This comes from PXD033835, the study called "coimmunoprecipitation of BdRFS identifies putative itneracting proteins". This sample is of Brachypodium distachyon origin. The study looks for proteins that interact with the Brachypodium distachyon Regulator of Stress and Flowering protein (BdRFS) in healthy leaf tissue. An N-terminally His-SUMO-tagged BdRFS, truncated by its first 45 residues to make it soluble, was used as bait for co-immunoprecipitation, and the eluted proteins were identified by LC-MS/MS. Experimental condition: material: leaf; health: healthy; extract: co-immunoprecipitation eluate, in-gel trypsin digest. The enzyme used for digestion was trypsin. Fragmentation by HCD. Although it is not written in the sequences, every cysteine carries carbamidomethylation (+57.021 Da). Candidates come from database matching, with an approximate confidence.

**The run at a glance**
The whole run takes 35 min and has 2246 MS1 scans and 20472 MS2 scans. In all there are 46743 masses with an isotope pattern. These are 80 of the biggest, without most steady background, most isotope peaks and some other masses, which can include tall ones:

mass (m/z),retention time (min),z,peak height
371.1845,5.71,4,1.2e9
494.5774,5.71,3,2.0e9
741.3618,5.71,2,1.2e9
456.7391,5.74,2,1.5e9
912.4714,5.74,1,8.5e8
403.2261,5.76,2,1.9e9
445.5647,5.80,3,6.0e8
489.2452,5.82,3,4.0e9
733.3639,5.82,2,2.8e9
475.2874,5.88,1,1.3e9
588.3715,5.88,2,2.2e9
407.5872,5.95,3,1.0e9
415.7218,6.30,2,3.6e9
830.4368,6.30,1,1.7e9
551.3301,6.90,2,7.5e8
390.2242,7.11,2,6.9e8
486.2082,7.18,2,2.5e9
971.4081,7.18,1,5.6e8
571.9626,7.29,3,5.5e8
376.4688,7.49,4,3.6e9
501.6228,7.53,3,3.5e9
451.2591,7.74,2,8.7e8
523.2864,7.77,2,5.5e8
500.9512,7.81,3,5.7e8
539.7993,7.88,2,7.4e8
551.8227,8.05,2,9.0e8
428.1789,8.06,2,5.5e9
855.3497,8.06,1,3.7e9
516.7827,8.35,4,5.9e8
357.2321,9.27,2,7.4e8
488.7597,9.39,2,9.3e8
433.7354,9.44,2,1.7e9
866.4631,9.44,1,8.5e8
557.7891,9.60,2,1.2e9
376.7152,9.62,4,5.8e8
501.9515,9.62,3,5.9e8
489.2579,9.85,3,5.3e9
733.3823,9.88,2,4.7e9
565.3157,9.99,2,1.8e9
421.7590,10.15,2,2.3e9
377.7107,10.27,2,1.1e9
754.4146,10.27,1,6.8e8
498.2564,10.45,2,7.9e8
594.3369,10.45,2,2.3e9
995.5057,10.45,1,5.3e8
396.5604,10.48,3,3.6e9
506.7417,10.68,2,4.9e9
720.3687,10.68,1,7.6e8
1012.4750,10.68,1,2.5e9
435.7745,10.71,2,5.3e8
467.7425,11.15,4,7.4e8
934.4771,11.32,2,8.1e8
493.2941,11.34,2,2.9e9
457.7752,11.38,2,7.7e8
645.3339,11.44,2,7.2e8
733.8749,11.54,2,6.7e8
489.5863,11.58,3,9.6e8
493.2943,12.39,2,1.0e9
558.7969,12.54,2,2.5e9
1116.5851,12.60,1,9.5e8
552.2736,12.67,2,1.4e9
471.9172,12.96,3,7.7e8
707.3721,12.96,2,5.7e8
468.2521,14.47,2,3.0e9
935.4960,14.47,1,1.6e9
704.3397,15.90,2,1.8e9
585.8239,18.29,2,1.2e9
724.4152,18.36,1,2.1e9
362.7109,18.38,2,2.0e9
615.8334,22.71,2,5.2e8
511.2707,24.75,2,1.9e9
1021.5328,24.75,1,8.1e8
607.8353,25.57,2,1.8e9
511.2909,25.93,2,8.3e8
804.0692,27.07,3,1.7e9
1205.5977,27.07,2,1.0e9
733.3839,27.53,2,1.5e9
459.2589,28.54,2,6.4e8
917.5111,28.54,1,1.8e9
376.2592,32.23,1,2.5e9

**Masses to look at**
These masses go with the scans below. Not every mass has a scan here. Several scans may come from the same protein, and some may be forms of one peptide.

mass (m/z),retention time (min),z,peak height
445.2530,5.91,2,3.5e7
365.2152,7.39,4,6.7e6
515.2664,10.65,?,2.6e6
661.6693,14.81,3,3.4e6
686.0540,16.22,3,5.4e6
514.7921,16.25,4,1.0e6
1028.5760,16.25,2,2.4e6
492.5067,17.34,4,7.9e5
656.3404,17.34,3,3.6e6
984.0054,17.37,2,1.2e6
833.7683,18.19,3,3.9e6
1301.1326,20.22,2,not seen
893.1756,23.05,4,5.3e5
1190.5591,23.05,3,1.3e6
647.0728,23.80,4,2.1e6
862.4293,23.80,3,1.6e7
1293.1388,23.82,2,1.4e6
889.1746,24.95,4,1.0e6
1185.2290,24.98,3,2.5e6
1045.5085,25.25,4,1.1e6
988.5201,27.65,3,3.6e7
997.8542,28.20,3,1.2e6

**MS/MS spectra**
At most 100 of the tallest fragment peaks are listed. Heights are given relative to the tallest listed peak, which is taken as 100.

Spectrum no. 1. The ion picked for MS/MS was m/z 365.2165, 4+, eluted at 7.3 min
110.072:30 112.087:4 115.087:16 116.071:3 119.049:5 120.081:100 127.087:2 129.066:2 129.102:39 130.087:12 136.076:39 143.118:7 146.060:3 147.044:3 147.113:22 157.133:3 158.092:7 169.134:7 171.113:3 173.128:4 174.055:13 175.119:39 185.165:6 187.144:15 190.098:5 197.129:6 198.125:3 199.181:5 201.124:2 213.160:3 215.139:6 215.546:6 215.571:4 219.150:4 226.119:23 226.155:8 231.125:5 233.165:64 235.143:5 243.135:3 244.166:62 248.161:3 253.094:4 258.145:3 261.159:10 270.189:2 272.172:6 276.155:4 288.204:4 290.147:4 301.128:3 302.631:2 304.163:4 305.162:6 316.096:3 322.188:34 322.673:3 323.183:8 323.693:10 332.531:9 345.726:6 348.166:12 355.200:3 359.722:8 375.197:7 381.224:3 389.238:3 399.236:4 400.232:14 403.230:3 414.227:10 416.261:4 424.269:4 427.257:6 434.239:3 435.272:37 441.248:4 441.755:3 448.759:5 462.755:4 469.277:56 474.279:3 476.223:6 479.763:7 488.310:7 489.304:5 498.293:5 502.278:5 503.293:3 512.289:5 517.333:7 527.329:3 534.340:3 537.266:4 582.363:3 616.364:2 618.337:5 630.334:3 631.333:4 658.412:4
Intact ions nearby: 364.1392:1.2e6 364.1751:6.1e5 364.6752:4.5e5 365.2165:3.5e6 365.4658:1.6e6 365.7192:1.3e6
Matched peaks: 175.119 -> y1+ +R, 322.188 -> y2+ +F, 435.272 -> y3+ +L, 534.340 -> y4+ +V, 270.189 -> b2+ +RL, 399.236 -> b3+ +E, 527.329 -> b4+ +K, 414.227 -> b6++ +HY, 462.755 -> b7++ +P, 512.289 -> b8++ +V, 158.092 -> y1-NH3+, 305.162 -> y2-NH3+, 127.087 -> b2-NH3++, 381.224 -> b3-H2O+, 323.693 -> b5-H2O++, 110.072 -> imm(H), 112.087 -> imm(R-NH3), 120.081 -> imm(F), 136.076 -> imm(Y)
Ranked matches:
  RLEKHYPVLFR	99%
From: Glycine cleavage system P protein (LOC100845191, I1HQW3)

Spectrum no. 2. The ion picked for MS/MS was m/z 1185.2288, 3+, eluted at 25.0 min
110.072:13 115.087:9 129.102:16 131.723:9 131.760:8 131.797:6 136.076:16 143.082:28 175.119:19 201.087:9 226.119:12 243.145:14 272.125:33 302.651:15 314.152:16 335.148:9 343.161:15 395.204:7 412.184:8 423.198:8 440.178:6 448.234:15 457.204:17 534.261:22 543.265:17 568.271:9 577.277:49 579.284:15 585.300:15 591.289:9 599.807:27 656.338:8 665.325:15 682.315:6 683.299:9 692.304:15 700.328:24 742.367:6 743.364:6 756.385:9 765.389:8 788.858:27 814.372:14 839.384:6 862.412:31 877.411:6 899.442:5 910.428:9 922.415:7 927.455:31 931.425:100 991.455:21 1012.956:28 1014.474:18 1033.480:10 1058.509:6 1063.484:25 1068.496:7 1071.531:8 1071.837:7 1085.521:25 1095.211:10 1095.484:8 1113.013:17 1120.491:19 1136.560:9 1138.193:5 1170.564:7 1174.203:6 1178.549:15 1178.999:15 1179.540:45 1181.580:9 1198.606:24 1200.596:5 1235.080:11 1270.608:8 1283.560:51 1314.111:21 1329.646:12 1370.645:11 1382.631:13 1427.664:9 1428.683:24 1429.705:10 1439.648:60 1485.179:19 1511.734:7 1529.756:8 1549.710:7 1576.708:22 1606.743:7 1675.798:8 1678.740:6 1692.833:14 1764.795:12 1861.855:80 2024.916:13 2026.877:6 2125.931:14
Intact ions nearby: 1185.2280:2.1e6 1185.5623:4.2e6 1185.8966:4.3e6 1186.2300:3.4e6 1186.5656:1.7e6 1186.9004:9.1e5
Matched peaks: 175.119 -> y1+ +R, 335.148 -> y2+ +C, 448.234 -> y3+ +I, 577.277 -> y4+ +E, 692.304 -> y5+ +D, 862.412 -> y7+ +GI, 991.455 -> y8+ +E, 1120.491 -> y9+ +E, 1283.560 -> y10+ +Y, 1382.631 -> y11+ +V, 1439.648 -> y12+ +G, 1576.708 -> y13+ +H, 788.858 -> y13++, 839.384 -> y14++ +T, 1764.795 -> y15+ +S, 1861.855 -> y16+ +P, 931.425 -> y16++, 2024.916 -> y17+ +Y, 1012.956 -> y17++, 2125.931 -> y18+ +T, 1063.484 -> y18++, 1113.013 -> y19++ +V, 1178.549 -> y20++ +M, 1235.080 -> y21++ +L, 1270.608 -> y22++ +A, 1314.111 -> y23++ +S, 1370.645 -> y24++ +L, 1427.664 -> y25++ +N, 1485.179 -> y26++ +D, 143.082 -> b2+ +AA, 272.125 -> b3+ +E, 343.161 -> b4+ +A, 457.204 -> b5+ +N, 585.300 -> b6+ +K, 700.328 -> b7+ +D, 814.372 -> b8+ +N, 927.455 -> b9+ +L, 1014.474 -> b10+ +S, 1085.521 -> b11+ +A, 543.265 -> b11++, 1198.606 -> b12+ +L, 599.807 -> b12++, 1329.646 -> b13+ +M, 665.325 -> b13++, 1529.756 -> b15+ +VT, 765.389 -> b15++, 1692.833 -> b16+ +Y, 423.198 -> y7-NH3++, 922.415 -> y16-H2O++, 440.178 -> b5-NH3+, 568.271 -> b6-NH3+, 682.315 -> b7-H2O+, 683.299 -> b7-NH3+, 910.428 -> b9-NH3+, 1068.496 -> b11-NH3+, 534.261 -> b11-H2O++, 1181.580 -> b12-NH3+, 591.289 -> b12-NH3++, 756.385 -> b15-H2O++, 1675.798 -> b16-NH3+, 115.087 -> a2+, 1179.540 -> parent-NH3+++, 201.087 -> internal-AE, 243.145 -> internal-NK, 395.204 -> internal-THGV, 110.072 -> imm(H), 136.076 -> imm(Y)
Ranked matches:
  AAEANKDNLSALMVTYPSTHGVYEEGIDEICR	99%
From: Glycine cleavage system P protein (LOC100845191, I1HQW3)

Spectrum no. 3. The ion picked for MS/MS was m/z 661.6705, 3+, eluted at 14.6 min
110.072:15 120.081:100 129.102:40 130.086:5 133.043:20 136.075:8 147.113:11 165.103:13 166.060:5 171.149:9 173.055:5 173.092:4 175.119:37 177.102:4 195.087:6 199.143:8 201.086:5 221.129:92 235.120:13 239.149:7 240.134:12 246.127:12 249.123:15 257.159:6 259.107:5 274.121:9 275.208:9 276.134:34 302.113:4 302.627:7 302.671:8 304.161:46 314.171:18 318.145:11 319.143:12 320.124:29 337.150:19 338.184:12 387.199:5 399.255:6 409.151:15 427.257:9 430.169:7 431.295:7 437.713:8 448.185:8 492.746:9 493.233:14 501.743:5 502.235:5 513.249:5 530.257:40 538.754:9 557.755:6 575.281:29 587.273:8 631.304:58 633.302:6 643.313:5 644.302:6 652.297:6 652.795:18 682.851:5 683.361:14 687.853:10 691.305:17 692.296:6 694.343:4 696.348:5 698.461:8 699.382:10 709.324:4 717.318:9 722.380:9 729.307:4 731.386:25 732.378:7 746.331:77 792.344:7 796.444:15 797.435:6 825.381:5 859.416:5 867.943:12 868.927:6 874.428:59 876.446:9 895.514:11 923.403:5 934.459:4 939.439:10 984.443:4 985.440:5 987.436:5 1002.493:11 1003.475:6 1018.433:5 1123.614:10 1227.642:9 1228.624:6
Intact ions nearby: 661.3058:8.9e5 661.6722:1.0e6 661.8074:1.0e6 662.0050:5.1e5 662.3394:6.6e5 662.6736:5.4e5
Matched peaks: 147.113 -> y1+ +K, 275.208 -> y2+ +K, 431.295 -> y4+ +GV, 698.461 -> y7+ +GPI, 1227.642 -> y14+, 682.851 -> y15++ +H, 731.386 -> y16++ +P, 867.943 -> y18++ +CI, 249.123 -> b2+ +TF, 409.151 -> b3+ +C, 984.443 -> b10+, 129.102 -> y1-H2O+, 130.086 -> y1-NH3+, 699.382 -> y16-CH4SO++, 859.416 -> y18-NH3++, 221.129 -> a2+, 110.072 -> imm(H), 120.081 -> imm(F), 133.043 -> imm(C(cam)), 985.440 -> b10+ 13C
Ranked matches:
  TFCIPHGGGGPGM(ox)GPIGVKK	99%
From: Glycine cleavage system P protein (LOC100845191, I1HQW3)

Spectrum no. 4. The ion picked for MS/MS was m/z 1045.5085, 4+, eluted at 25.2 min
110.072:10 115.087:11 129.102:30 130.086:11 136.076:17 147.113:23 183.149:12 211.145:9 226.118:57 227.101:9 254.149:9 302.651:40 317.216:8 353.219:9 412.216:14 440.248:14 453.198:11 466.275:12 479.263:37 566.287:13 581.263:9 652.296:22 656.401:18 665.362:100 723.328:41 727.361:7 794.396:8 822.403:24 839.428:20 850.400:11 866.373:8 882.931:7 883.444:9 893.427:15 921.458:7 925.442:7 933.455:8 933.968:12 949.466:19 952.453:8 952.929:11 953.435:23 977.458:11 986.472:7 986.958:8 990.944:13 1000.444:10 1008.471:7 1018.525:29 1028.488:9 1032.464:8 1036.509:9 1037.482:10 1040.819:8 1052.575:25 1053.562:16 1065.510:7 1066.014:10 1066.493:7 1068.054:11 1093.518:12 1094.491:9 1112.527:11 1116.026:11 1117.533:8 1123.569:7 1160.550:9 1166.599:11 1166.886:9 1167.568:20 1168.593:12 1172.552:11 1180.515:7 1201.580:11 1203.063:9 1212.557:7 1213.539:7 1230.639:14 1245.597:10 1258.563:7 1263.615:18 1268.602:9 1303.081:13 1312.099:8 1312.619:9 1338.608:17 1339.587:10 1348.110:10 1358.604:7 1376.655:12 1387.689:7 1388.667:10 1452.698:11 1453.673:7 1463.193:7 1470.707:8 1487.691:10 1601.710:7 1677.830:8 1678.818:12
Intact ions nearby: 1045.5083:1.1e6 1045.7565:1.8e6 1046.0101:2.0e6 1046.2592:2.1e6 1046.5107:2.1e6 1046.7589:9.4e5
Matched peaks: 147.113 -> y1+ +K, 921.458 -> y7+, 1263.615 -> y11+, 1677.830 -> y15+, 839.428 -> y15++, 882.931 -> y16++ +S, 933.455 -> y17++ +T, 1018.525 -> y19++ +GL, 1068.054 -> y20++ +V, 850.400 -> b8+, 949.466 -> b9+ +V, 1112.527 -> b10+ +Y, 1358.604 -> b12+ +MD, 866.373 -> b16++, 129.102 -> y1-H2O+, 130.086 -> y1-NH3+, 1117.533 -> y9-H2O+, 1245.597 -> y11-H2O+, 1123.569 -> y21-NH3++, 822.403 -> a8+, 110.072 -> imm(H), 136.076 -> imm(Y)
Ranked matches:
  IIHEN(deam)GGQVYMDGANMNAQVGLTSPGFIGADVCHLNLHK	75%
  IIHENGGQ(deam)VYMDGANMNAQVGLTSPGFIGADVCHLNLHK	10%
Same sequence; the site is what is uncertain.
From: Glycine cleavage system P protein (LOC100845191, I1HQW3)

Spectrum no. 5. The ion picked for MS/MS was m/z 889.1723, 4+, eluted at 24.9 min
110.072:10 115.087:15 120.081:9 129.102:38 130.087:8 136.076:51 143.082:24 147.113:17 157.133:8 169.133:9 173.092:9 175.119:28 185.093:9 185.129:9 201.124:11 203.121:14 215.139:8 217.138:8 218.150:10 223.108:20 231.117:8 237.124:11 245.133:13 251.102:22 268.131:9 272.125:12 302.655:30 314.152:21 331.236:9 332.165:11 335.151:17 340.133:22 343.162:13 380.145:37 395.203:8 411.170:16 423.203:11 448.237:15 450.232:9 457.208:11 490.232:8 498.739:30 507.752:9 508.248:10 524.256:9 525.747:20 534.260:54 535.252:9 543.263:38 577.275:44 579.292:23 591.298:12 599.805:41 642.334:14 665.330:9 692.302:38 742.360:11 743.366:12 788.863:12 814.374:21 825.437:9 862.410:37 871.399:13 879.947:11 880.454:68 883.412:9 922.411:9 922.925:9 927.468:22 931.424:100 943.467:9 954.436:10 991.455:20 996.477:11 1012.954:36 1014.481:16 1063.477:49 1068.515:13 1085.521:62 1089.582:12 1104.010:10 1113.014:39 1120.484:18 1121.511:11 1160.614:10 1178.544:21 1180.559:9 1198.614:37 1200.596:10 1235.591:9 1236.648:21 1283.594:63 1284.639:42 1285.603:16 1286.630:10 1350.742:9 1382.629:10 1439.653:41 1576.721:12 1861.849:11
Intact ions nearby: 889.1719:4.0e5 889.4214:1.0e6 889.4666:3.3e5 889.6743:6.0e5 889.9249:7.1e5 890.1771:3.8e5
Same neutral mass as scan 2, in a different charge state and at about the same time. The peaks in common include that scan's y13+, y13++, y16+, y16++, y17++, y18++, y19++ and y20++.
Matched peaks: 175.119 -> y1+ +R, 335.151 -> y2+ +C, 448.237 -> y3+ +I, 577.275 -> y4+ +E, 692.302 -> y5+ +D, 862.410 -> y7+ +GI, 991.455 -> y8+ +E, 1120.484 -> y9+ +E, 1382.629 -> y11+ +VY, 1439.653 -> y12+ +G, 1576.721 -> y13+ +H, 788.863 -> y13++, 1861.849 -> y16+ +PST, 931.424 -> y16++, 1012.954 -> y17++ +Y, 1063.477 -> y18++ +T, 1113.014 -> y19++ +V, 1178.544 -> y20++ +M, 143.082 -> b2+ +AA, 272.125 -> b3+ +E, 343.162 -> b4+ +A, 457.208 -> b5+ +N, 814.374 -> b8+ +KDN, 927.468 -> b9+ +L, 1014.481 -> b10+ +S, 507.752 -> b10++, 1085.521 -> b11+ +A, 543.263 -> b11++, 1198.614 -> b12+ +L, 599.805 -> b12++, 665.330 -> b13++ +M, 423.203 -> y7-NH3++, 922.411 -> y16-H2O++, 922.925 -> y16-NH3++, 1104.010 -> y19-H2O++, 996.477 -> b10-H2O+, 498.739 -> b10-H2O++, 1068.515 -> b11-NH3+, 534.260 -> b11-H2O++, 591.298 -> b12-NH3++, 115.087 -> a2+, 157.133 -> internal-AL-CO, 185.093 -> internal-PS, 185.129 -> internal-AL, 201.124 -> internal-LS, 203.121 -> internal-MV-CO, 217.138 -> internal-LM-CO, 231.117 -> internal-MV, 245.133 -> internal-LM, 314.152 -> internal-MVT-H2O, 332.165 -> internal-MVT, 395.203 -> internal-THGV, 579.292 -> internal-PSTHGV, 110.072 -> imm(H), 136.076 -> imm(Y)
Ranked matches:
  AAEANKDNLSALMVTYPSTHGVYEEGIDEICR	99%
From: Glycine cleavage system P protein (LOC100845191, I1HQW3)

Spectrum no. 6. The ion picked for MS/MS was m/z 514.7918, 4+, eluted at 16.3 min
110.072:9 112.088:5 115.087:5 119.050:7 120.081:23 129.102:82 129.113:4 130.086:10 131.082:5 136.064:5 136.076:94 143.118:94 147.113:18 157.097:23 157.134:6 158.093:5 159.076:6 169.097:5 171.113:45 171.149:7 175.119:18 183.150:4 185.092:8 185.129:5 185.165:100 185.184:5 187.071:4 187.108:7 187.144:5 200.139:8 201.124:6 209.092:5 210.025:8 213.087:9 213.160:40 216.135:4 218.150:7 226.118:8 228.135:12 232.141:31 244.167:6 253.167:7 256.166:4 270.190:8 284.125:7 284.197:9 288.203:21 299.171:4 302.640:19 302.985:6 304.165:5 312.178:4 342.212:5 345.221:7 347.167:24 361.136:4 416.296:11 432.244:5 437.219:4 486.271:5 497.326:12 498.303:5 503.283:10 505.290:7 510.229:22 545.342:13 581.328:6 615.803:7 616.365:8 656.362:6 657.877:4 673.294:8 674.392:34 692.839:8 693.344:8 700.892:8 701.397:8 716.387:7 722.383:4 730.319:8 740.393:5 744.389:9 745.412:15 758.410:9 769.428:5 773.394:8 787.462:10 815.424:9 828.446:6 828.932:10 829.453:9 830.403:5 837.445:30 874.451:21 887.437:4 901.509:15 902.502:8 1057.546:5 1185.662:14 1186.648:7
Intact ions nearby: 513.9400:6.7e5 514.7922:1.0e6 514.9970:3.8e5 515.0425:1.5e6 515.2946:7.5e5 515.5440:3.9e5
Matched peaks: 147.113 -> y1+ +K, 416.296 -> y3+ +LR, 545.342 -> y4+ +E, 787.462 -> y6+ +IE, 901.509 -> y7+ +N, 1185.662 -> y10+ +GNI, 700.892 -> y12++ +SK, 758.410 -> y13++ +D, 837.445 -> y15++ +GT, 213.160 -> b2+ +IV, 284.197 -> b3+ +A, 656.362 -> b7+, 129.102 -> y1-H2O+, 130.086 -> y1-NH3+, 200.139 -> y3-NH3++, 828.446 -> y15-H2O++, 828.932 -> y15-NH3++, 185.165 -> a2+, 228.135 -> internal-AVG, 361.136 -> internal-GTDS, 112.088 -> imm(R-NH3), 129.113 -> imm(R), 701.397 -> y12++ 13C
Ranked matches:
  IVAVGTDSKGNINIEELRK	99%
From: Glycine cleavage system P protein (LOC100845191, I1HQW3)
Probable co-eluting peptide: VGFVFREHGNSPGYYDGR/4 at m/z 515.00, with 157.097 -> b2+, 175.119 -> y1+, 232.141 -> y2+, 304.165 -> b3+, 347.167 -> y3+, 510.229 -> y4+, 673.294 -> y5+, 730.319 -> y6+

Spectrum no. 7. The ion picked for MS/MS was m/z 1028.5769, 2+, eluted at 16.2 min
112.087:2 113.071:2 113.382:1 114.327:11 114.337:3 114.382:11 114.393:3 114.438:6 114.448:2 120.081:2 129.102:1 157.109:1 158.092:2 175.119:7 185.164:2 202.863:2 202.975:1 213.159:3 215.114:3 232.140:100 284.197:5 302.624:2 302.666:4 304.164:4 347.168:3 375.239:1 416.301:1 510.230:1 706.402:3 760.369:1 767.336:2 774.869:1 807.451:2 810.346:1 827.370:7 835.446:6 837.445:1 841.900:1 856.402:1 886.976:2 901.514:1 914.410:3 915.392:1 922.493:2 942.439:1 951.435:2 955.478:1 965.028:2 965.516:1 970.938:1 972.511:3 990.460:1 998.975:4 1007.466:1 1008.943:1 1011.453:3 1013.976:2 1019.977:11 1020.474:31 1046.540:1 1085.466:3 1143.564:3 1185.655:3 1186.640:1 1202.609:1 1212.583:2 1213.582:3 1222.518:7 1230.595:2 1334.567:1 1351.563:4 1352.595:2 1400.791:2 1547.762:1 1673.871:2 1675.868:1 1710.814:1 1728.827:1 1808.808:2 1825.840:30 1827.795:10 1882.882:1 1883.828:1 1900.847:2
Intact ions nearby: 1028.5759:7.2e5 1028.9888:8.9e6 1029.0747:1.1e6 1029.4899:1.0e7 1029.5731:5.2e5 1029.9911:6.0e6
The same neutral mass as scan 6, in a different charge state and at about the same time. The peaks in common include that scan's b2+, b3+, y3+, y7+, y10+ and y15++.
Matched peaks: 416.301 -> y3+ +LRK, 901.514 -> y7+, 1185.655 -> y10+ +GNI, 1400.791 -> y12+ +SK, 1673.871 -> y15+ +GTD, 837.445 -> y15++, 886.976 -> y16++ +V, 922.493 -> y17++ +A, 213.159 -> b2+ +IV, 284.197 -> b3+ +A, 129.102 -> y1-H2O+, 185.164 -> a2+, 112.087 -> imm(R-NH3)
Ranked matches:
  IVAVGTDSKGNINIEELRK	90%
From: Glycine cleavage system P protein (LOC100845191, I1HQW3)
Probable co-eluting peptide: VGFVFREHGNSPGYYDGR/2 at m/z 1028.99, with 175.119 -> y1+, 232.140 -> y2+, 304.164 -> b3+, 347.168 -> y3+, 510.230 -> y4+, 706.402 -> b6+, 827.370 -> y7+, 835.446 -> b7+, 1085.466 -> y10+, 1143.564 -> b10+, 1222.518 -> y11+, 1230.595 -> b11+, 1351.563 -> y12+

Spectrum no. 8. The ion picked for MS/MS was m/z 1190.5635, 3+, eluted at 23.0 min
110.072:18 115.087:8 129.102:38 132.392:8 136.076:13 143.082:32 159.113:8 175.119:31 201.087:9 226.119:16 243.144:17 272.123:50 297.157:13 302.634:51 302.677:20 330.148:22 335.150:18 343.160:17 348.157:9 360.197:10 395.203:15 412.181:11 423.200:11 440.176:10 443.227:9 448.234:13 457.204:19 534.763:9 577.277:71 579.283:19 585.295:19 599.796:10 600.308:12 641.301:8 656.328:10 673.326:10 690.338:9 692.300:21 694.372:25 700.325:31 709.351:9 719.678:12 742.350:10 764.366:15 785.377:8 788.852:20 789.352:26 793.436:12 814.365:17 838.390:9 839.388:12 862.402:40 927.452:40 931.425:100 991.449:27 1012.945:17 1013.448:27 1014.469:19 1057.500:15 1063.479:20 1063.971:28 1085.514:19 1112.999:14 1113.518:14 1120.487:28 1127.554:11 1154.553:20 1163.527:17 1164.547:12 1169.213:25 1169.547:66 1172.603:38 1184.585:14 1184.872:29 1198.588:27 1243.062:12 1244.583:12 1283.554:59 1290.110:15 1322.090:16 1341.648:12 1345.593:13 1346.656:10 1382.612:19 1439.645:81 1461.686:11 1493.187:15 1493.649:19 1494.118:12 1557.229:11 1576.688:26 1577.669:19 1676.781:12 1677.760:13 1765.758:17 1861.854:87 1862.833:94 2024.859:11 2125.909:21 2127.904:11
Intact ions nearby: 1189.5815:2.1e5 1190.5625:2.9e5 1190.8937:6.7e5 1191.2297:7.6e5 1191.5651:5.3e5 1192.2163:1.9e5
Against scan 2, this peptide measures about 16.00 Da heavier. The peaks in common include that scan's y13++, y14++, y16+, y16++, y17++, y18+, y18++ and y19++. Moved by the same mass, divided by the ion's charge: scan 2's b13++ to 673.326, y21++ to 1243.062, y23++ to 1322.090, y26++ to 1493.187.
Matched peaks: 175.119 -> y1+ +R, 335.150 -> y2+ +C, 448.234 -> y3+ +I, 577.277 -> y4+ +E, 692.300 -> y5+ +D, 862.402 -> y7+ +GI, 991.449 -> y8+ +E, 1120.487 -> y9+ +E, 1283.554 -> y10+ +Y, 1382.612 -> y11+ +V, 1439.645 -> y12+ +G, 1576.688 -> y13+ +H, 788.852 -> y13++, 1677.760 -> y14+ +T, 839.388 -> y14++, 1861.854 -> y16+ +PS, 931.425 -> y16++, 1012.945 -> y17++ +Y, 2125.909 -> y18+ +T, 1063.479 -> y18++, 1112.999 -> y19++ +V, 1243.062 -> y21++ +LM(ox), 1322.090 -> y23++ +SA, 1493.187 -> y26++ +DNL, 1557.229 -> y27++ +K, 143.082 -> b2+ +AA, 272.123 -> b3+ +E, 343.160 -> b4+ +A, 457.204 -> b5+ +N, 585.295 -> b6+ +K, 700.325 -> b7+ +D, 814.365 -> b8+ +N, 927.452 -> b9+ +L, 1014.469 -> b10+ +S, 1085.514 -> b11+ +A, 1198.588 -> b12+ +L, 599.796 -> b12++, 673.326 -> b13++ +M(ox), 1290.110 -> b24++, 423.200 -> y7-NH3++, 440.176 -> b5-NH3+, 764.366 -> b15-H2O++, 1057.500 -> b20-NH3++, 115.087 -> a2+, 1169.213 -> parent-CH4SO+++, 1184.872 -> parent-NH3+++, 201.087 -> internal-AE, 243.144 -> internal-NK, 330.148 -> internal-M(ox)VT-H2O, 348.157 -> internal-M(ox)VT, 360.197 -> internal-LM(ox)V, 395.203 -> internal-THGV, 443.227 -> internal-EANK, 579.283 -> internal-PSTHGV, 110.072 -> imm(H), 136.076 -> imm(Y), 789.352 -> y13++ 13C, 1013.448 -> y17++ 13C, 1169.547 -> parent-CH4SO+++ 13C
Ranked matches:
  AAEANKDNLSALM(ox)VTYPSTHGVYEEGIDEICR	99%
From: Glycine cleavage system P protein (LOC100845191, I1HQW3)

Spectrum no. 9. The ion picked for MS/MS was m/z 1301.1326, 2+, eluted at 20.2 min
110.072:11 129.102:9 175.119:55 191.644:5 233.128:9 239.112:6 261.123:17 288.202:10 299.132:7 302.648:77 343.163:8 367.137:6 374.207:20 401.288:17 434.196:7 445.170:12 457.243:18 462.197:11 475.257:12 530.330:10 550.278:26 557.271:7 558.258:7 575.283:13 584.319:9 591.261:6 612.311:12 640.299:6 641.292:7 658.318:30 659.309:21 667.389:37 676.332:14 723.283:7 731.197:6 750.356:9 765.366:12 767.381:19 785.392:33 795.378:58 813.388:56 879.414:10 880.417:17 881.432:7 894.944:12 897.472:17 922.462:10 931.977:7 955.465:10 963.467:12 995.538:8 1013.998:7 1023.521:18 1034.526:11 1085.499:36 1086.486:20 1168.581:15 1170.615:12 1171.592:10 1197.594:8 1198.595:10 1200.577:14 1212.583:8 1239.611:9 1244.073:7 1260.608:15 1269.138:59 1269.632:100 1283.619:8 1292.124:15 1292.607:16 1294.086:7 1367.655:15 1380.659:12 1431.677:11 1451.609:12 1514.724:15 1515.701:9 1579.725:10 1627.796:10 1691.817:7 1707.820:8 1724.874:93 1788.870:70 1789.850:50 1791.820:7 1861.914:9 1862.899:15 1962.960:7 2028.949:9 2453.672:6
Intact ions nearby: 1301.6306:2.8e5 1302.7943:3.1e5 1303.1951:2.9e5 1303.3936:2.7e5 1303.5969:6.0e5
Matched peaks: 175.119 -> y1+ +R, 288.202 -> y2+ +L, 401.288 -> y3+ +L, 530.330 -> y4+ +E, 667.389 -> y5+ +H, 897.472 -> y7+ +TE, 1034.526 -> y8+ +H, 1197.594 -> y9+ +Y, 1431.677 -> y11+ +SM(ox), 1691.817 -> y13+ +IF, 1788.870 -> y14+ +P, 894.944 -> y14++, 963.467 -> y15++ +H, 1013.998 -> y16++ +T, 1200.577 -> y19++ +PYL, 299.132 -> b3+ +NSP, 462.197 -> b4+ +Y, 575.283 -> b5+ +L, 676.332 -> b6+ +T, 813.388 -> b7+ +H, 1023.521 -> b9+ +PI, 1170.615 -> b10+ +F, 1724.874 -> y14-CH4SO+, 445.170 -> b4-NH3+, 557.271 -> b5-H2O+, 558.258 -> b5-NH3+, 658.318 -> b6-H2O+, 659.309 -> b6-NH3+, 795.378 -> b7-H2O+, 1239.611 -> b11-H2O+, 785.392 -> a7+, 1292.124 -> parent-H2O++, 1292.607 -> parent-NH3++, 374.207 -> internal-PYL, 475.257 -> internal-PYLT, 612.311 -> internal-PYLTH, 110.072 -> imm(H), 1198.595 -> y9+ 13C
Ranked matches:
  NSPYLTHPIFSM(ox)YHTEHELLR	99%
From: Glycine cleavage system P protein (LOC100845191, I1HQW3)

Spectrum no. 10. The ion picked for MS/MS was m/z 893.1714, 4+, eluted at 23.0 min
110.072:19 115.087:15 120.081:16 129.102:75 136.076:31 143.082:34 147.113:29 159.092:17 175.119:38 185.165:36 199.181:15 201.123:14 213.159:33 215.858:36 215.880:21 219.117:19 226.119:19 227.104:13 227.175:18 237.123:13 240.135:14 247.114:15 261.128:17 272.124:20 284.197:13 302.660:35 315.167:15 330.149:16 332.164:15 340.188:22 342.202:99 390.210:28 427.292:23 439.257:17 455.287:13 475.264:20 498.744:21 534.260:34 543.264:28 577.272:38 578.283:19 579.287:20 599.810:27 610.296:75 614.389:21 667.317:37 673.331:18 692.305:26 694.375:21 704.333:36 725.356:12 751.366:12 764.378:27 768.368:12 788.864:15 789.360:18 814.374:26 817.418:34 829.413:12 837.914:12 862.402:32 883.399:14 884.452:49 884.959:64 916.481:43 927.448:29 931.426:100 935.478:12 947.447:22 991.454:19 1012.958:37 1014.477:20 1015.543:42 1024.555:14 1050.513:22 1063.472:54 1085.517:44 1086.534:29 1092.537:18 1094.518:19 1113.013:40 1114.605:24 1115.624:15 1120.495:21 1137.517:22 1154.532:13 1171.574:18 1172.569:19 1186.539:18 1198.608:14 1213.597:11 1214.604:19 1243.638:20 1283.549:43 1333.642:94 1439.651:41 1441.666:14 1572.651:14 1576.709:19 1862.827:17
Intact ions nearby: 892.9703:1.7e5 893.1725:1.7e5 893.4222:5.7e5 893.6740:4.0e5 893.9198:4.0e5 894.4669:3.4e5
Same neutral mass as scan 8, in a different charge state and at about the same time. Recurring here: that scan's y10+, y12+, y13+, y13++, y16++, y17++, y18++ and y19++.
Matched peaks: 175.119 -> y1+ +R, 577.272 -> y4+ +EIC, 692.305 -> y5+ +D, 862.402 -> y7+ +GI, 991.454 -> y8+ +E, 1120.495 -> y9+ +E, 1283.549 -> y10+ +Y, 1439.651 -> y12+ +GV, 1576.709 -> y13+ +H, 788.864 -> y13++, 931.426 -> y16++ +PST, 1012.958 -> y17++ +Y, 1063.472 -> y18++ +T, 1113.013 -> y19++ +V, 1186.539 -> y20++ +M(ox), 143.082 -> b2+ +AA, 272.124 -> b3+ +E, 814.374 -> b8+, 927.448 -> b9+ +L, 1014.477 -> b10+ +S, 1085.517 -> b11+ +A, 543.264 -> b11++, 1198.608 -> b12+ +L, 599.810 -> b12++, 673.331 -> b13++ +M(ox), 1094.518 -> b21++, 1154.532 -> y20-CH4SO++, 498.744 -> b10-H2O++, 534.260 -> b11-H2O++, 764.378 -> b15-H2O++, 115.087 -> a2+, 315.167 -> internal-NLS, 332.164 -> internal-ALM(ox), 579.287 -> internal-PSTHGV, 110.072 -> imm(H), 136.076 -> imm(Y), 789.360 -> y13++ 13C
Ranked matches:
  AAEANKDNLSALM(ox)VTYPSTHGVYEEGIDEICR	99%
From: Glycine cleavage system P protein (LOC100845191, I1HQW3)

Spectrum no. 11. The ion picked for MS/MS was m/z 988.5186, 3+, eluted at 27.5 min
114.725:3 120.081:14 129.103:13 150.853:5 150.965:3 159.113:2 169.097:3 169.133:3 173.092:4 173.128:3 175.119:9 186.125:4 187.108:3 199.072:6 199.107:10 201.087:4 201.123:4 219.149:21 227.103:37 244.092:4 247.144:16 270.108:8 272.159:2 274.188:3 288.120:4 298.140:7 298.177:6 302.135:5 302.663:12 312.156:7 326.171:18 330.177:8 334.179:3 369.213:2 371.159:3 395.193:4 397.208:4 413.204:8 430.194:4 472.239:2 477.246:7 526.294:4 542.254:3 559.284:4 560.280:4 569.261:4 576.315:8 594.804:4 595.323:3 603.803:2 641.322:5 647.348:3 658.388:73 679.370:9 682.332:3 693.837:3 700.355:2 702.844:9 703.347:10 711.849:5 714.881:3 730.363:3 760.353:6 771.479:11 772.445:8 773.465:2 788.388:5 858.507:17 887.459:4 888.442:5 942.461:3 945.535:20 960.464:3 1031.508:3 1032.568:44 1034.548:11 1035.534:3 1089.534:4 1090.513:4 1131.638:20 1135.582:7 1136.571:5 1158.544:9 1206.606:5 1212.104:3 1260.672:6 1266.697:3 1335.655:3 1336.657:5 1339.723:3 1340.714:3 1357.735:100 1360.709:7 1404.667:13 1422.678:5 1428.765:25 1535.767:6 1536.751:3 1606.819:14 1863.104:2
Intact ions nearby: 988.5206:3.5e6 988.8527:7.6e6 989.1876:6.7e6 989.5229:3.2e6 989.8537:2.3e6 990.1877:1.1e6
Matched peaks: 175.119 -> y1+ +R, 274.188 -> y2+ +V, 658.388 -> y6+, 771.479 -> y7+ +I, 858.507 -> y8+ +S, 945.535 -> y9+ +S, 1032.568 -> y10+ +S, 1131.638 -> y11+ +V, 1260.672 -> y12+ +E, 1357.735 -> y13+ +P, 679.370 -> y13++, 1428.765 -> y14+ +A, 714.881 -> y14++, 247.144 -> b2+ +VF, 334.179 -> b3+ +S, 576.315 -> b6+ +GGK, 772.445 -> b8+ +PV, 887.459 -> b9+ +D, 1034.548 -> b10+ +F, 1135.582 -> b11+ +T, 1206.606 -> b12+ +A, 603.803 -> b12++, 1335.655 -> b13+ +E, 1422.678 -> b14+ +S, 711.849 -> b14++, 1535.767 -> b15+ +I, 1606.819 -> b16+ +A, 1339.723 -> y13-H2O+, 1340.714 -> y13-NH3+, 559.284 -> b6-NH3+, 594.804 -> b12-H2O++, 1404.667 -> b14-H2O+, 702.844 -> b14-H2O++, 703.347 -> b14-NH3++, 1336.657 -> b27-H2O++, 219.149 -> a2+, 159.113 -> internal-VS-CO, 169.097 -> internal-AP, 173.092 -> internal-TA, 173.128 -> internal-SI-CO, 186.125 -> internal-GK, 187.108 -> internal-VS, 199.107 -> internal-PE-CO, 201.087 -> internal-AE, 201.123 -> internal-SI, 227.103 -> internal-PE, 270.108 -> internal-AES-H2O, 272.159 -> internal-SIA, 288.120 -> internal-AES, 298.140 -> internal-APE, 298.177 -> internal-SIP, 302.135 -> internal-TAE, 312.156 -> internal-PVD, 326.171 -> internal-PEV, 330.177 -> internal-SGGK, 369.213 -> internal-SIAP, 397.208 -> internal-APEV, 413.204 -> internal-PEVS, 120.081 -> imm(F)
Ranked matches:
  VFSGGKPVDFTAESIAPEVSSSIPSSLVR	99%
From: Glycine cleavage system P protein (LOC100845191, I1HQW3)

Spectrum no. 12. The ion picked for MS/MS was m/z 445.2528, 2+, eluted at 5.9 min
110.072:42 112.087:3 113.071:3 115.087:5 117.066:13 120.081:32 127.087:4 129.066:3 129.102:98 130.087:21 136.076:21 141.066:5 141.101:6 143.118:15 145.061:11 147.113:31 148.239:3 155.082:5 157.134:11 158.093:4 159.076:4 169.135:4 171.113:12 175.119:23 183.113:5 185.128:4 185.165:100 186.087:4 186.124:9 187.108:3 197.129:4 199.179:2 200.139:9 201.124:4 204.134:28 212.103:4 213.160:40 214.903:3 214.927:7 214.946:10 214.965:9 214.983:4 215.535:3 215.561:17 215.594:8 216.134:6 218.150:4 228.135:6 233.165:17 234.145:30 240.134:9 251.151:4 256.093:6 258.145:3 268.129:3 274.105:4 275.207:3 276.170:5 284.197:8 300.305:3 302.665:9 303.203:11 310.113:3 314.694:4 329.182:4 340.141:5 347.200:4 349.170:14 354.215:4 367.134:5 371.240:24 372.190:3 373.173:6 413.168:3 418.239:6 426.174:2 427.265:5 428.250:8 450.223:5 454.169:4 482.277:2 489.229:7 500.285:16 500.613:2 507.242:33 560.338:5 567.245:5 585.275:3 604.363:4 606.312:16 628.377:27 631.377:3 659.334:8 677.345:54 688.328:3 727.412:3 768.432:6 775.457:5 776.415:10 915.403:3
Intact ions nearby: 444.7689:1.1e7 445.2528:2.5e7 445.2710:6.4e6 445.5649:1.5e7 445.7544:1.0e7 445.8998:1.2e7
Compared with scan 6, this peptide measures about 1166.65 Da lighter. Shared peaks include that scan's b2+, b3+ and y1+.
Matched peaks: 147.113 -> y1+ +K, 234.145 -> y2+ +S, 349.170 -> y3+ +D, 450.223 -> y4+ +T, 507.242 -> y5+ +G, 606.312 -> y6+ +V, 677.345 -> y7+ +A, 776.415 -> y8+ +V, 213.160 -> b2+ +IV, 284.197 -> b3+ +A, 129.102 -> y1-H2O+, 130.087 -> y1-NH3+, 216.134 -> y2-H2O+, 489.229 -> y5-H2O+, 659.334 -> y7-H2O+, 185.165 -> a2+, 228.135 -> internal-AVG, 240.134 -> internal-VGT-H2O, 256.093 -> internal-GTD-H2O, 258.145 -> internal-VGT, 274.105 -> internal-GTD, 329.182 -> internal-AVGT, 373.173 -> internal-VGTD
Ranked matches:
  IVAVGTDSK	99%
From: Glycine cleavage system P protein (LOC100845191, I1HQW3)

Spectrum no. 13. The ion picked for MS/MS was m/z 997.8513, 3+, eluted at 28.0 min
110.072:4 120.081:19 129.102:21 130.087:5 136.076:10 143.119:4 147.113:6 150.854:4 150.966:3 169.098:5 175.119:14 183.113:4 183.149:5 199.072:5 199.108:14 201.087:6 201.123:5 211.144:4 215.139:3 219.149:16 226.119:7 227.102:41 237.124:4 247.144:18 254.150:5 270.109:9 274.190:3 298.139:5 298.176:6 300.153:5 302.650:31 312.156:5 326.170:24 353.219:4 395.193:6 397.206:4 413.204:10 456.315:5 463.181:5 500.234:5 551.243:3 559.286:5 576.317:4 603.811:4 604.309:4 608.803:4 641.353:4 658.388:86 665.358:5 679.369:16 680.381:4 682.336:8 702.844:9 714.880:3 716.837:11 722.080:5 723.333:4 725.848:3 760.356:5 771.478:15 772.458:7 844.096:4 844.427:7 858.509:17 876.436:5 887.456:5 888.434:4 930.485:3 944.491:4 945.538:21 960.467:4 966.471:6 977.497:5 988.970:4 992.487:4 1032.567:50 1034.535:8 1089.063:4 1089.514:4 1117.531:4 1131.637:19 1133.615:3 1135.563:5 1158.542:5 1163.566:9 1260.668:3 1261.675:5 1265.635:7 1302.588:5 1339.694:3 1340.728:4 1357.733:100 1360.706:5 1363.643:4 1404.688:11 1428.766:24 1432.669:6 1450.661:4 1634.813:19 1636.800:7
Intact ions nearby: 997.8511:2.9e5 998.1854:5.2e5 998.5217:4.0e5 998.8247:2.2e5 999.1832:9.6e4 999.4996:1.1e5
Matched peaks: no assignments
Ranked matches: no confident match

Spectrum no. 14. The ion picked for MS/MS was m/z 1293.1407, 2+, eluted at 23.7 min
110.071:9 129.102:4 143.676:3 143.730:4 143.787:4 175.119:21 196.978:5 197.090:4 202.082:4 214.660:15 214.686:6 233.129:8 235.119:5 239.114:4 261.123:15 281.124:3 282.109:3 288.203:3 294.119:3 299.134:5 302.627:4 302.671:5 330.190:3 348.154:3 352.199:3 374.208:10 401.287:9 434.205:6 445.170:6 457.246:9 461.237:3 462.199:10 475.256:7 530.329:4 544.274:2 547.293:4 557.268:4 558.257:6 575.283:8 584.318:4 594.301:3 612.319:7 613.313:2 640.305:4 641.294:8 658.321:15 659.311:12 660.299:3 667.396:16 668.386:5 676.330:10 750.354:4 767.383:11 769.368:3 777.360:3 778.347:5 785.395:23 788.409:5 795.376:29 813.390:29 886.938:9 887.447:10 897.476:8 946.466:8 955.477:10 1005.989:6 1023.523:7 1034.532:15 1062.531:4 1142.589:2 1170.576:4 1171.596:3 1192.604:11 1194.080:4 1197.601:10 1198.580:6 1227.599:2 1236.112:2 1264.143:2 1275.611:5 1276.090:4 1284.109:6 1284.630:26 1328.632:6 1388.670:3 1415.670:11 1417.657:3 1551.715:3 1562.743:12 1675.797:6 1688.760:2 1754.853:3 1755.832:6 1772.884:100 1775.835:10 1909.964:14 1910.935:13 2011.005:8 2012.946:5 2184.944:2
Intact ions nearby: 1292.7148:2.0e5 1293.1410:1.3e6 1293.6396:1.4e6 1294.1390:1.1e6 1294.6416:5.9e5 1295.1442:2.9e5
Relative to scan 9, this peptide measures about 15.98 Da lighter. Recurring here: scan 9's y1+, y2+, y3+, y4+, y5+, y7+, y8+ and y9+. Moved by the same mass, divided by the ion's charge: scan 9's y11+ to 1415.670, y13+ to 1675.797, y14+ to 1772.884, y14++ to 886.938, y15++ to 955.477.
Matched peaks: 175.119 -> y1+ +R, 288.203 -> y2+ +L, 401.287 -> y3+ +L, 530.329 -> y4+ +E, 667.396 -> y5+ +H, 897.476 -> y7+ +TE, 1034.532 -> y8+ +H, 1197.601 -> y9+ +Y, 1328.632 -> y10+ +M, 1415.670 -> y11+ +S, 1562.743 -> y12+ +F, 1675.797 -> y13+ +I, 1772.884 -> y14+ +P, 886.938 -> y14++, 1909.964 -> y15+ +H, 955.477 -> y15++, 2011.005 -> y16+ +T, 1005.989 -> y16++, 1062.531 -> y17++ +L, 1192.604 -> y19++ +PY, 1236.112 -> y20++ +S, 202.082 -> b2+ +NS, 299.134 -> b3+ +P, 462.199 -> b4+ +Y, 575.283 -> b5+ +L, 676.330 -> b6+ +T, 813.390 -> b7+ +H, 1023.523 -> b9+ +PI, 1170.576 -> b10+ +F, 1388.670 -> b12+ +SM, 1551.715 -> b13+ +Y, 1688.760 -> b14+ +H, 2184.944 -> b18+, 1754.853 -> y14-H2O+, 1755.832 -> y14-NH3+, 946.466 -> y15-H2O++, 1227.599 -> y20-NH3++, 281.124 -> b3-H2O+, 282.109 -> b3-NH3+, 445.170 -> b4-NH3+, 557.268 -> b5-H2O+, 558.257 -> b5-NH3+, 658.321 -> b6-H2O+, 659.311 -> b6-NH3+, 795.376 -> b7-H2O+, 434.205 -> a4+, 785.395 -> a7+, 1284.109 -> parent-H2O++, 1284.630 -> parent-NH3++, 233.129 -> internal-PY-CO, 235.119 -> internal-HP, 239.114 -> internal-TH, 261.123 -> internal-PY, 348.154 -> internal-SPY, 352.199 -> internal-LTH, 374.208 -> internal-PYL, 461.237 -> internal-SPYL, 475.256 -> internal-PYLT, 110.071 -> imm(H), 887.447 -> y14++ 13C
Ranked matches:
  NSPYLTHPIFSMYHTEHELLR	99%
From: Glycine cleavage system P protein (LOC100845191, I1HQW3)

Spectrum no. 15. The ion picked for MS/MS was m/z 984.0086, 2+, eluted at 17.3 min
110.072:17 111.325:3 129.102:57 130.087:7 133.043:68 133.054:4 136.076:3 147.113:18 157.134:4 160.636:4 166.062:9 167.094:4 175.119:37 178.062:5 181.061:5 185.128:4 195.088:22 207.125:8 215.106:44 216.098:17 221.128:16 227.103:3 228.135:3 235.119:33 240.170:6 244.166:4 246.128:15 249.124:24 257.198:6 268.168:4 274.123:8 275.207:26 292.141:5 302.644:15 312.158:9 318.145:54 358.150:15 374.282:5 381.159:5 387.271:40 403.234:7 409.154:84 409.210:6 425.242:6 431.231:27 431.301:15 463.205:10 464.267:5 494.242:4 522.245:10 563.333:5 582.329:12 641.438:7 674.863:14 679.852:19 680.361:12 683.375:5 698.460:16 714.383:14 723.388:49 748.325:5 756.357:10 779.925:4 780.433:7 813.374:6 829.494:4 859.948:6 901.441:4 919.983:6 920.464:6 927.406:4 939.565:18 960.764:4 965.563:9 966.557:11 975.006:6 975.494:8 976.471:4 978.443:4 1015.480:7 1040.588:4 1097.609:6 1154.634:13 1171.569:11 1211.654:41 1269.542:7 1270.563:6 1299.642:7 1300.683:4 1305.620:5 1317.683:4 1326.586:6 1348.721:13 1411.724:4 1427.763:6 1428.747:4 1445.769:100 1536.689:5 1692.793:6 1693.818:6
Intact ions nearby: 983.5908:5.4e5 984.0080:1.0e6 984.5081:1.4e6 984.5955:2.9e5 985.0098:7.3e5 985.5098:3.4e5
Against scan 3, the neutral mass is about 15.99 Da lighter. Shared peaks include that scan's b2+, b3+, y1+, y2+, y4+ and y7+. Shifted by that mass, divided by the ion's charge: scan 3's y14+ to 1211.654, y15++ to 674.863, y16++ to 723.388, y18++ to 859.948.
Matched peaks: 147.113 -> y1+ +K, 275.207 -> y2+ +K, 374.282 -> y3+ +V, 431.301 -> y4+ +G, 641.438 -> y6+ +PI, 698.460 -> y7+ +G, 829.494 -> y8+ +M, 1040.588 -> y11+ +GPG, 1097.609 -> y12+ +G, 1154.634 -> y13+ +G, 1211.654 -> y14+ +G, 1348.721 -> y15+ +H, 674.863 -> y15++, 1445.769 -> y16+ +P, 723.388 -> y16++, 779.925 -> y17++ +I, 859.948 -> y18++ +C, 249.124 -> b2+ +TF, 409.154 -> b3+ +C, 522.245 -> b4+ +I, 756.357 -> b6+ +PH, 813.374 -> b7+ +G, 927.406 -> b9+ +GG, 1269.542 -> b13+, 1326.586 -> b14+ +G, 1536.689 -> b16+ +PI, 1692.793 -> b18+ +GV, 129.102 -> y1-H2O+, 130.087 -> y1-NH3+, 257.198 -> y2-H2O+, 966.557 -> y10-NH3+, 1428.747 -> y16-NH3+, 221.128 -> a2+, 381.159 -> a3+, 494.242 -> a4+, 975.006 -> parent-H2O++, 975.494 -> parent-NH3++, 167.094 -> internal-HG-CO, 195.088 -> internal-HG, 207.125 -> internal-PH-CO, 235.119 -> internal-PH, 246.128 -> internal-CI-CO, 268.168 -> internal-GPI, 274.123 -> internal-CI, 292.141 -> internal-PHG, 463.205 -> internal-PHGGGG, 110.072 -> imm(H), 133.043 -> imm(C(cam)), 780.433 -> y17++ 13C
Ranked matches:
  TFCIPHGGGGPGMGPIGVKK	99%
From: Glycine cleavage system P protein (LOC100845191, I1HQW3)

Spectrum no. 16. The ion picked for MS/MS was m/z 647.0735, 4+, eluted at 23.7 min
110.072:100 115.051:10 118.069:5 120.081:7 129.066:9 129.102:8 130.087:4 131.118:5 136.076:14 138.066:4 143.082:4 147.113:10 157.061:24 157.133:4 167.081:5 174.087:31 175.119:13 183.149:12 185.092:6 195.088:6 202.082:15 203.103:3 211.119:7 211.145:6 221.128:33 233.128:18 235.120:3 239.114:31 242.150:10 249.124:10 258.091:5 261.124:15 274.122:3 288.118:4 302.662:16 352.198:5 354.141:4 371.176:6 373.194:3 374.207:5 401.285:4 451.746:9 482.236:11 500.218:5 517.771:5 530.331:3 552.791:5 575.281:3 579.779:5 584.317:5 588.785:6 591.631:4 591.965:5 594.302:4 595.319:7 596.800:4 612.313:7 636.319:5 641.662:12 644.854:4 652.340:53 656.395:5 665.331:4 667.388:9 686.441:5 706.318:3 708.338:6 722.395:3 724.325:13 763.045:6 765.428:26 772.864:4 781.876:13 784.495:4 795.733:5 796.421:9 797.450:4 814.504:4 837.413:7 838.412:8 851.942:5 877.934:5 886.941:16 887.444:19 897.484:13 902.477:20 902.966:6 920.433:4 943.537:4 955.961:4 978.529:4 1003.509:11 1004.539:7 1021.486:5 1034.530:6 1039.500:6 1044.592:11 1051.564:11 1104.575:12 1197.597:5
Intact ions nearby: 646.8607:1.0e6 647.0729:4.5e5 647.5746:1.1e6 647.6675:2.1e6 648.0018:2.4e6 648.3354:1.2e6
The same neutral mass as scan 14, at another charge and at about the same time. Recurring here: scan 14's y1+, y3+, y4+, y5+, y7+, y8+, y9+ and y14++.
Matched peaks: 175.119 -> y1+ +R, 401.285 -> y3+ +LL, 530.331 -> y4+ +E, 667.388 -> y5+ +H, 796.421 -> y6+ +E, 897.484 -> y7+ +T, 1034.530 -> y8+ +H, 517.771 -> y8++, 1197.597 -> y9+ +Y, 708.338 -> y11++ +SM, 781.876 -> y12++ +F, 838.412 -> y13++ +I, 886.941 -> y14++ +P, 591.631 -> y14+++, 763.045 -> y18+++, 596.800 -> y19++++ +P, 202.082 -> b2+ +NS, 575.281 -> b5+ +PYL, 772.864 -> y12-H2O++, 877.934 -> y14-H2O++, 174.087 -> a2+, 352.198 -> internal-LTH, 374.207 -> internal-PYL, 612.313 -> internal-PYLTH, 110.072 -> imm(H), 120.081 -> imm(F), 136.076 -> imm(Y), 591.965 -> y14+++ 13C, 887.444 -> y14++ 13C
Ranked matches:
  NSPYLTHPIFSMYHTEHELLR	99%
From: Glycine cleavage system P protein (LOC100845191, I1HQW3)
Probable co-eluting peptide: TFTEQAEILLK/2 at m/z 646.86, with 147.113 -> y1+, 249.124 -> b2+, 686.441 -> y6+, 814.504 -> y7+, 920.433 -> b8+, 1044.592 -> y9+

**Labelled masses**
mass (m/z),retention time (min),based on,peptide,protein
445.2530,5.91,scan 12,IVAVGTDSK,Glycine cleavage system P protein (I1HQW3)
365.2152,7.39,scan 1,RLEKHYPVLFR,Glycine cleavage system P protein (I1HQW3)
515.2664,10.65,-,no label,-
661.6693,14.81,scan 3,TFCIPHGGGGPGM(ox)GPIGVKK,Glycine cleavage system P protein (I1HQW3)
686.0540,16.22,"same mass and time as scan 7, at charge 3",IVAVGTDSKGNINIEELRK,Glycine cleavage system P protein (I1HQW3)
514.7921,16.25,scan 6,IVAVGTDSKGNINIEELRK,Glycine cleavage system P protein (I1HQW3)
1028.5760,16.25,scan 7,IVAVGTDSKGNINIEELRK,Glycine cleavage system P protein (I1HQW3)
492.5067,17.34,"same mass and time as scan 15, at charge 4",TFCIPHGGGGPGMGPIGVKK,Glycine cleavage system P protein (I1HQW3)
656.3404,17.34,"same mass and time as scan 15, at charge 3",TFCIPHGGGGPGMGPIGVKK,Glycine cleavage system P protein (I1HQW3)
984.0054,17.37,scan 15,TFCIPHGGGGPGMGPIGVKK,Glycine cleavage system P protein (I1HQW3)
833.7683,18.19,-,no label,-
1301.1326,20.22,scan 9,NSPYLTHPIFSM(ox)YHTEHELLR,Glycine cleavage system P protein (I1HQW3)
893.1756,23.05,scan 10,AAEANKDNLSALM(ox)VTYPSTHGVYEEGIDEICR,Glycine cleavage system P protein (I1HQW3)
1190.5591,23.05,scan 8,AAEANKDNLSALM(ox)VTYPSTHGVYEEGIDEICR,Glycine cleavage system P protein (I1HQW3)
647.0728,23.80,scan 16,NSPYLTHPIFSMYHTEHELLR,Glycine cleavage system P protein (I1HQW3)
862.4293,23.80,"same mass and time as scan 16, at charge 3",NSPYLTHPIFSMYHTEHELLR,Glycine cleavage system P protein (I1HQW3)
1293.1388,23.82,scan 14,NSPYLTHPIFSMYHTEHELLR,Glycine cleavage system P protein (I1HQW3)
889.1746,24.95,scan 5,AAEANKDNLSALMVTYPSTHGVYEEGIDEICR,Glycine cleavage system P protein (I1HQW3)
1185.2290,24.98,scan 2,AAEANKDNLSALMVTYPSTHGVYEEGIDEICR,Glycine cleavage system P protein (I1HQW3)
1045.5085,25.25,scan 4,IIHEN(deam)GGQVYMDGANMNAQVGLTSPGFIGADVCHLNLHK (site uncertain),Glycine cleavage system P protein (I1HQW3)
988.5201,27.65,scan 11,VFSGGKPVDFTAESIAPEVSSSIPSSLVR,Glycine cleavage system P protein (I1HQW3)
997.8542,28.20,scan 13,no label,-

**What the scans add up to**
- Scans 1, 2, 3, 4, 5, 6, 7, 8, 9, 10, 11, 12, 14, 15 and 16: 8 peptides of Glycine cleavage system P protein (LOC100845191, I1HQW3). These scans cover residues 499-548, 677-786 and 858-868 of its 1033 residues.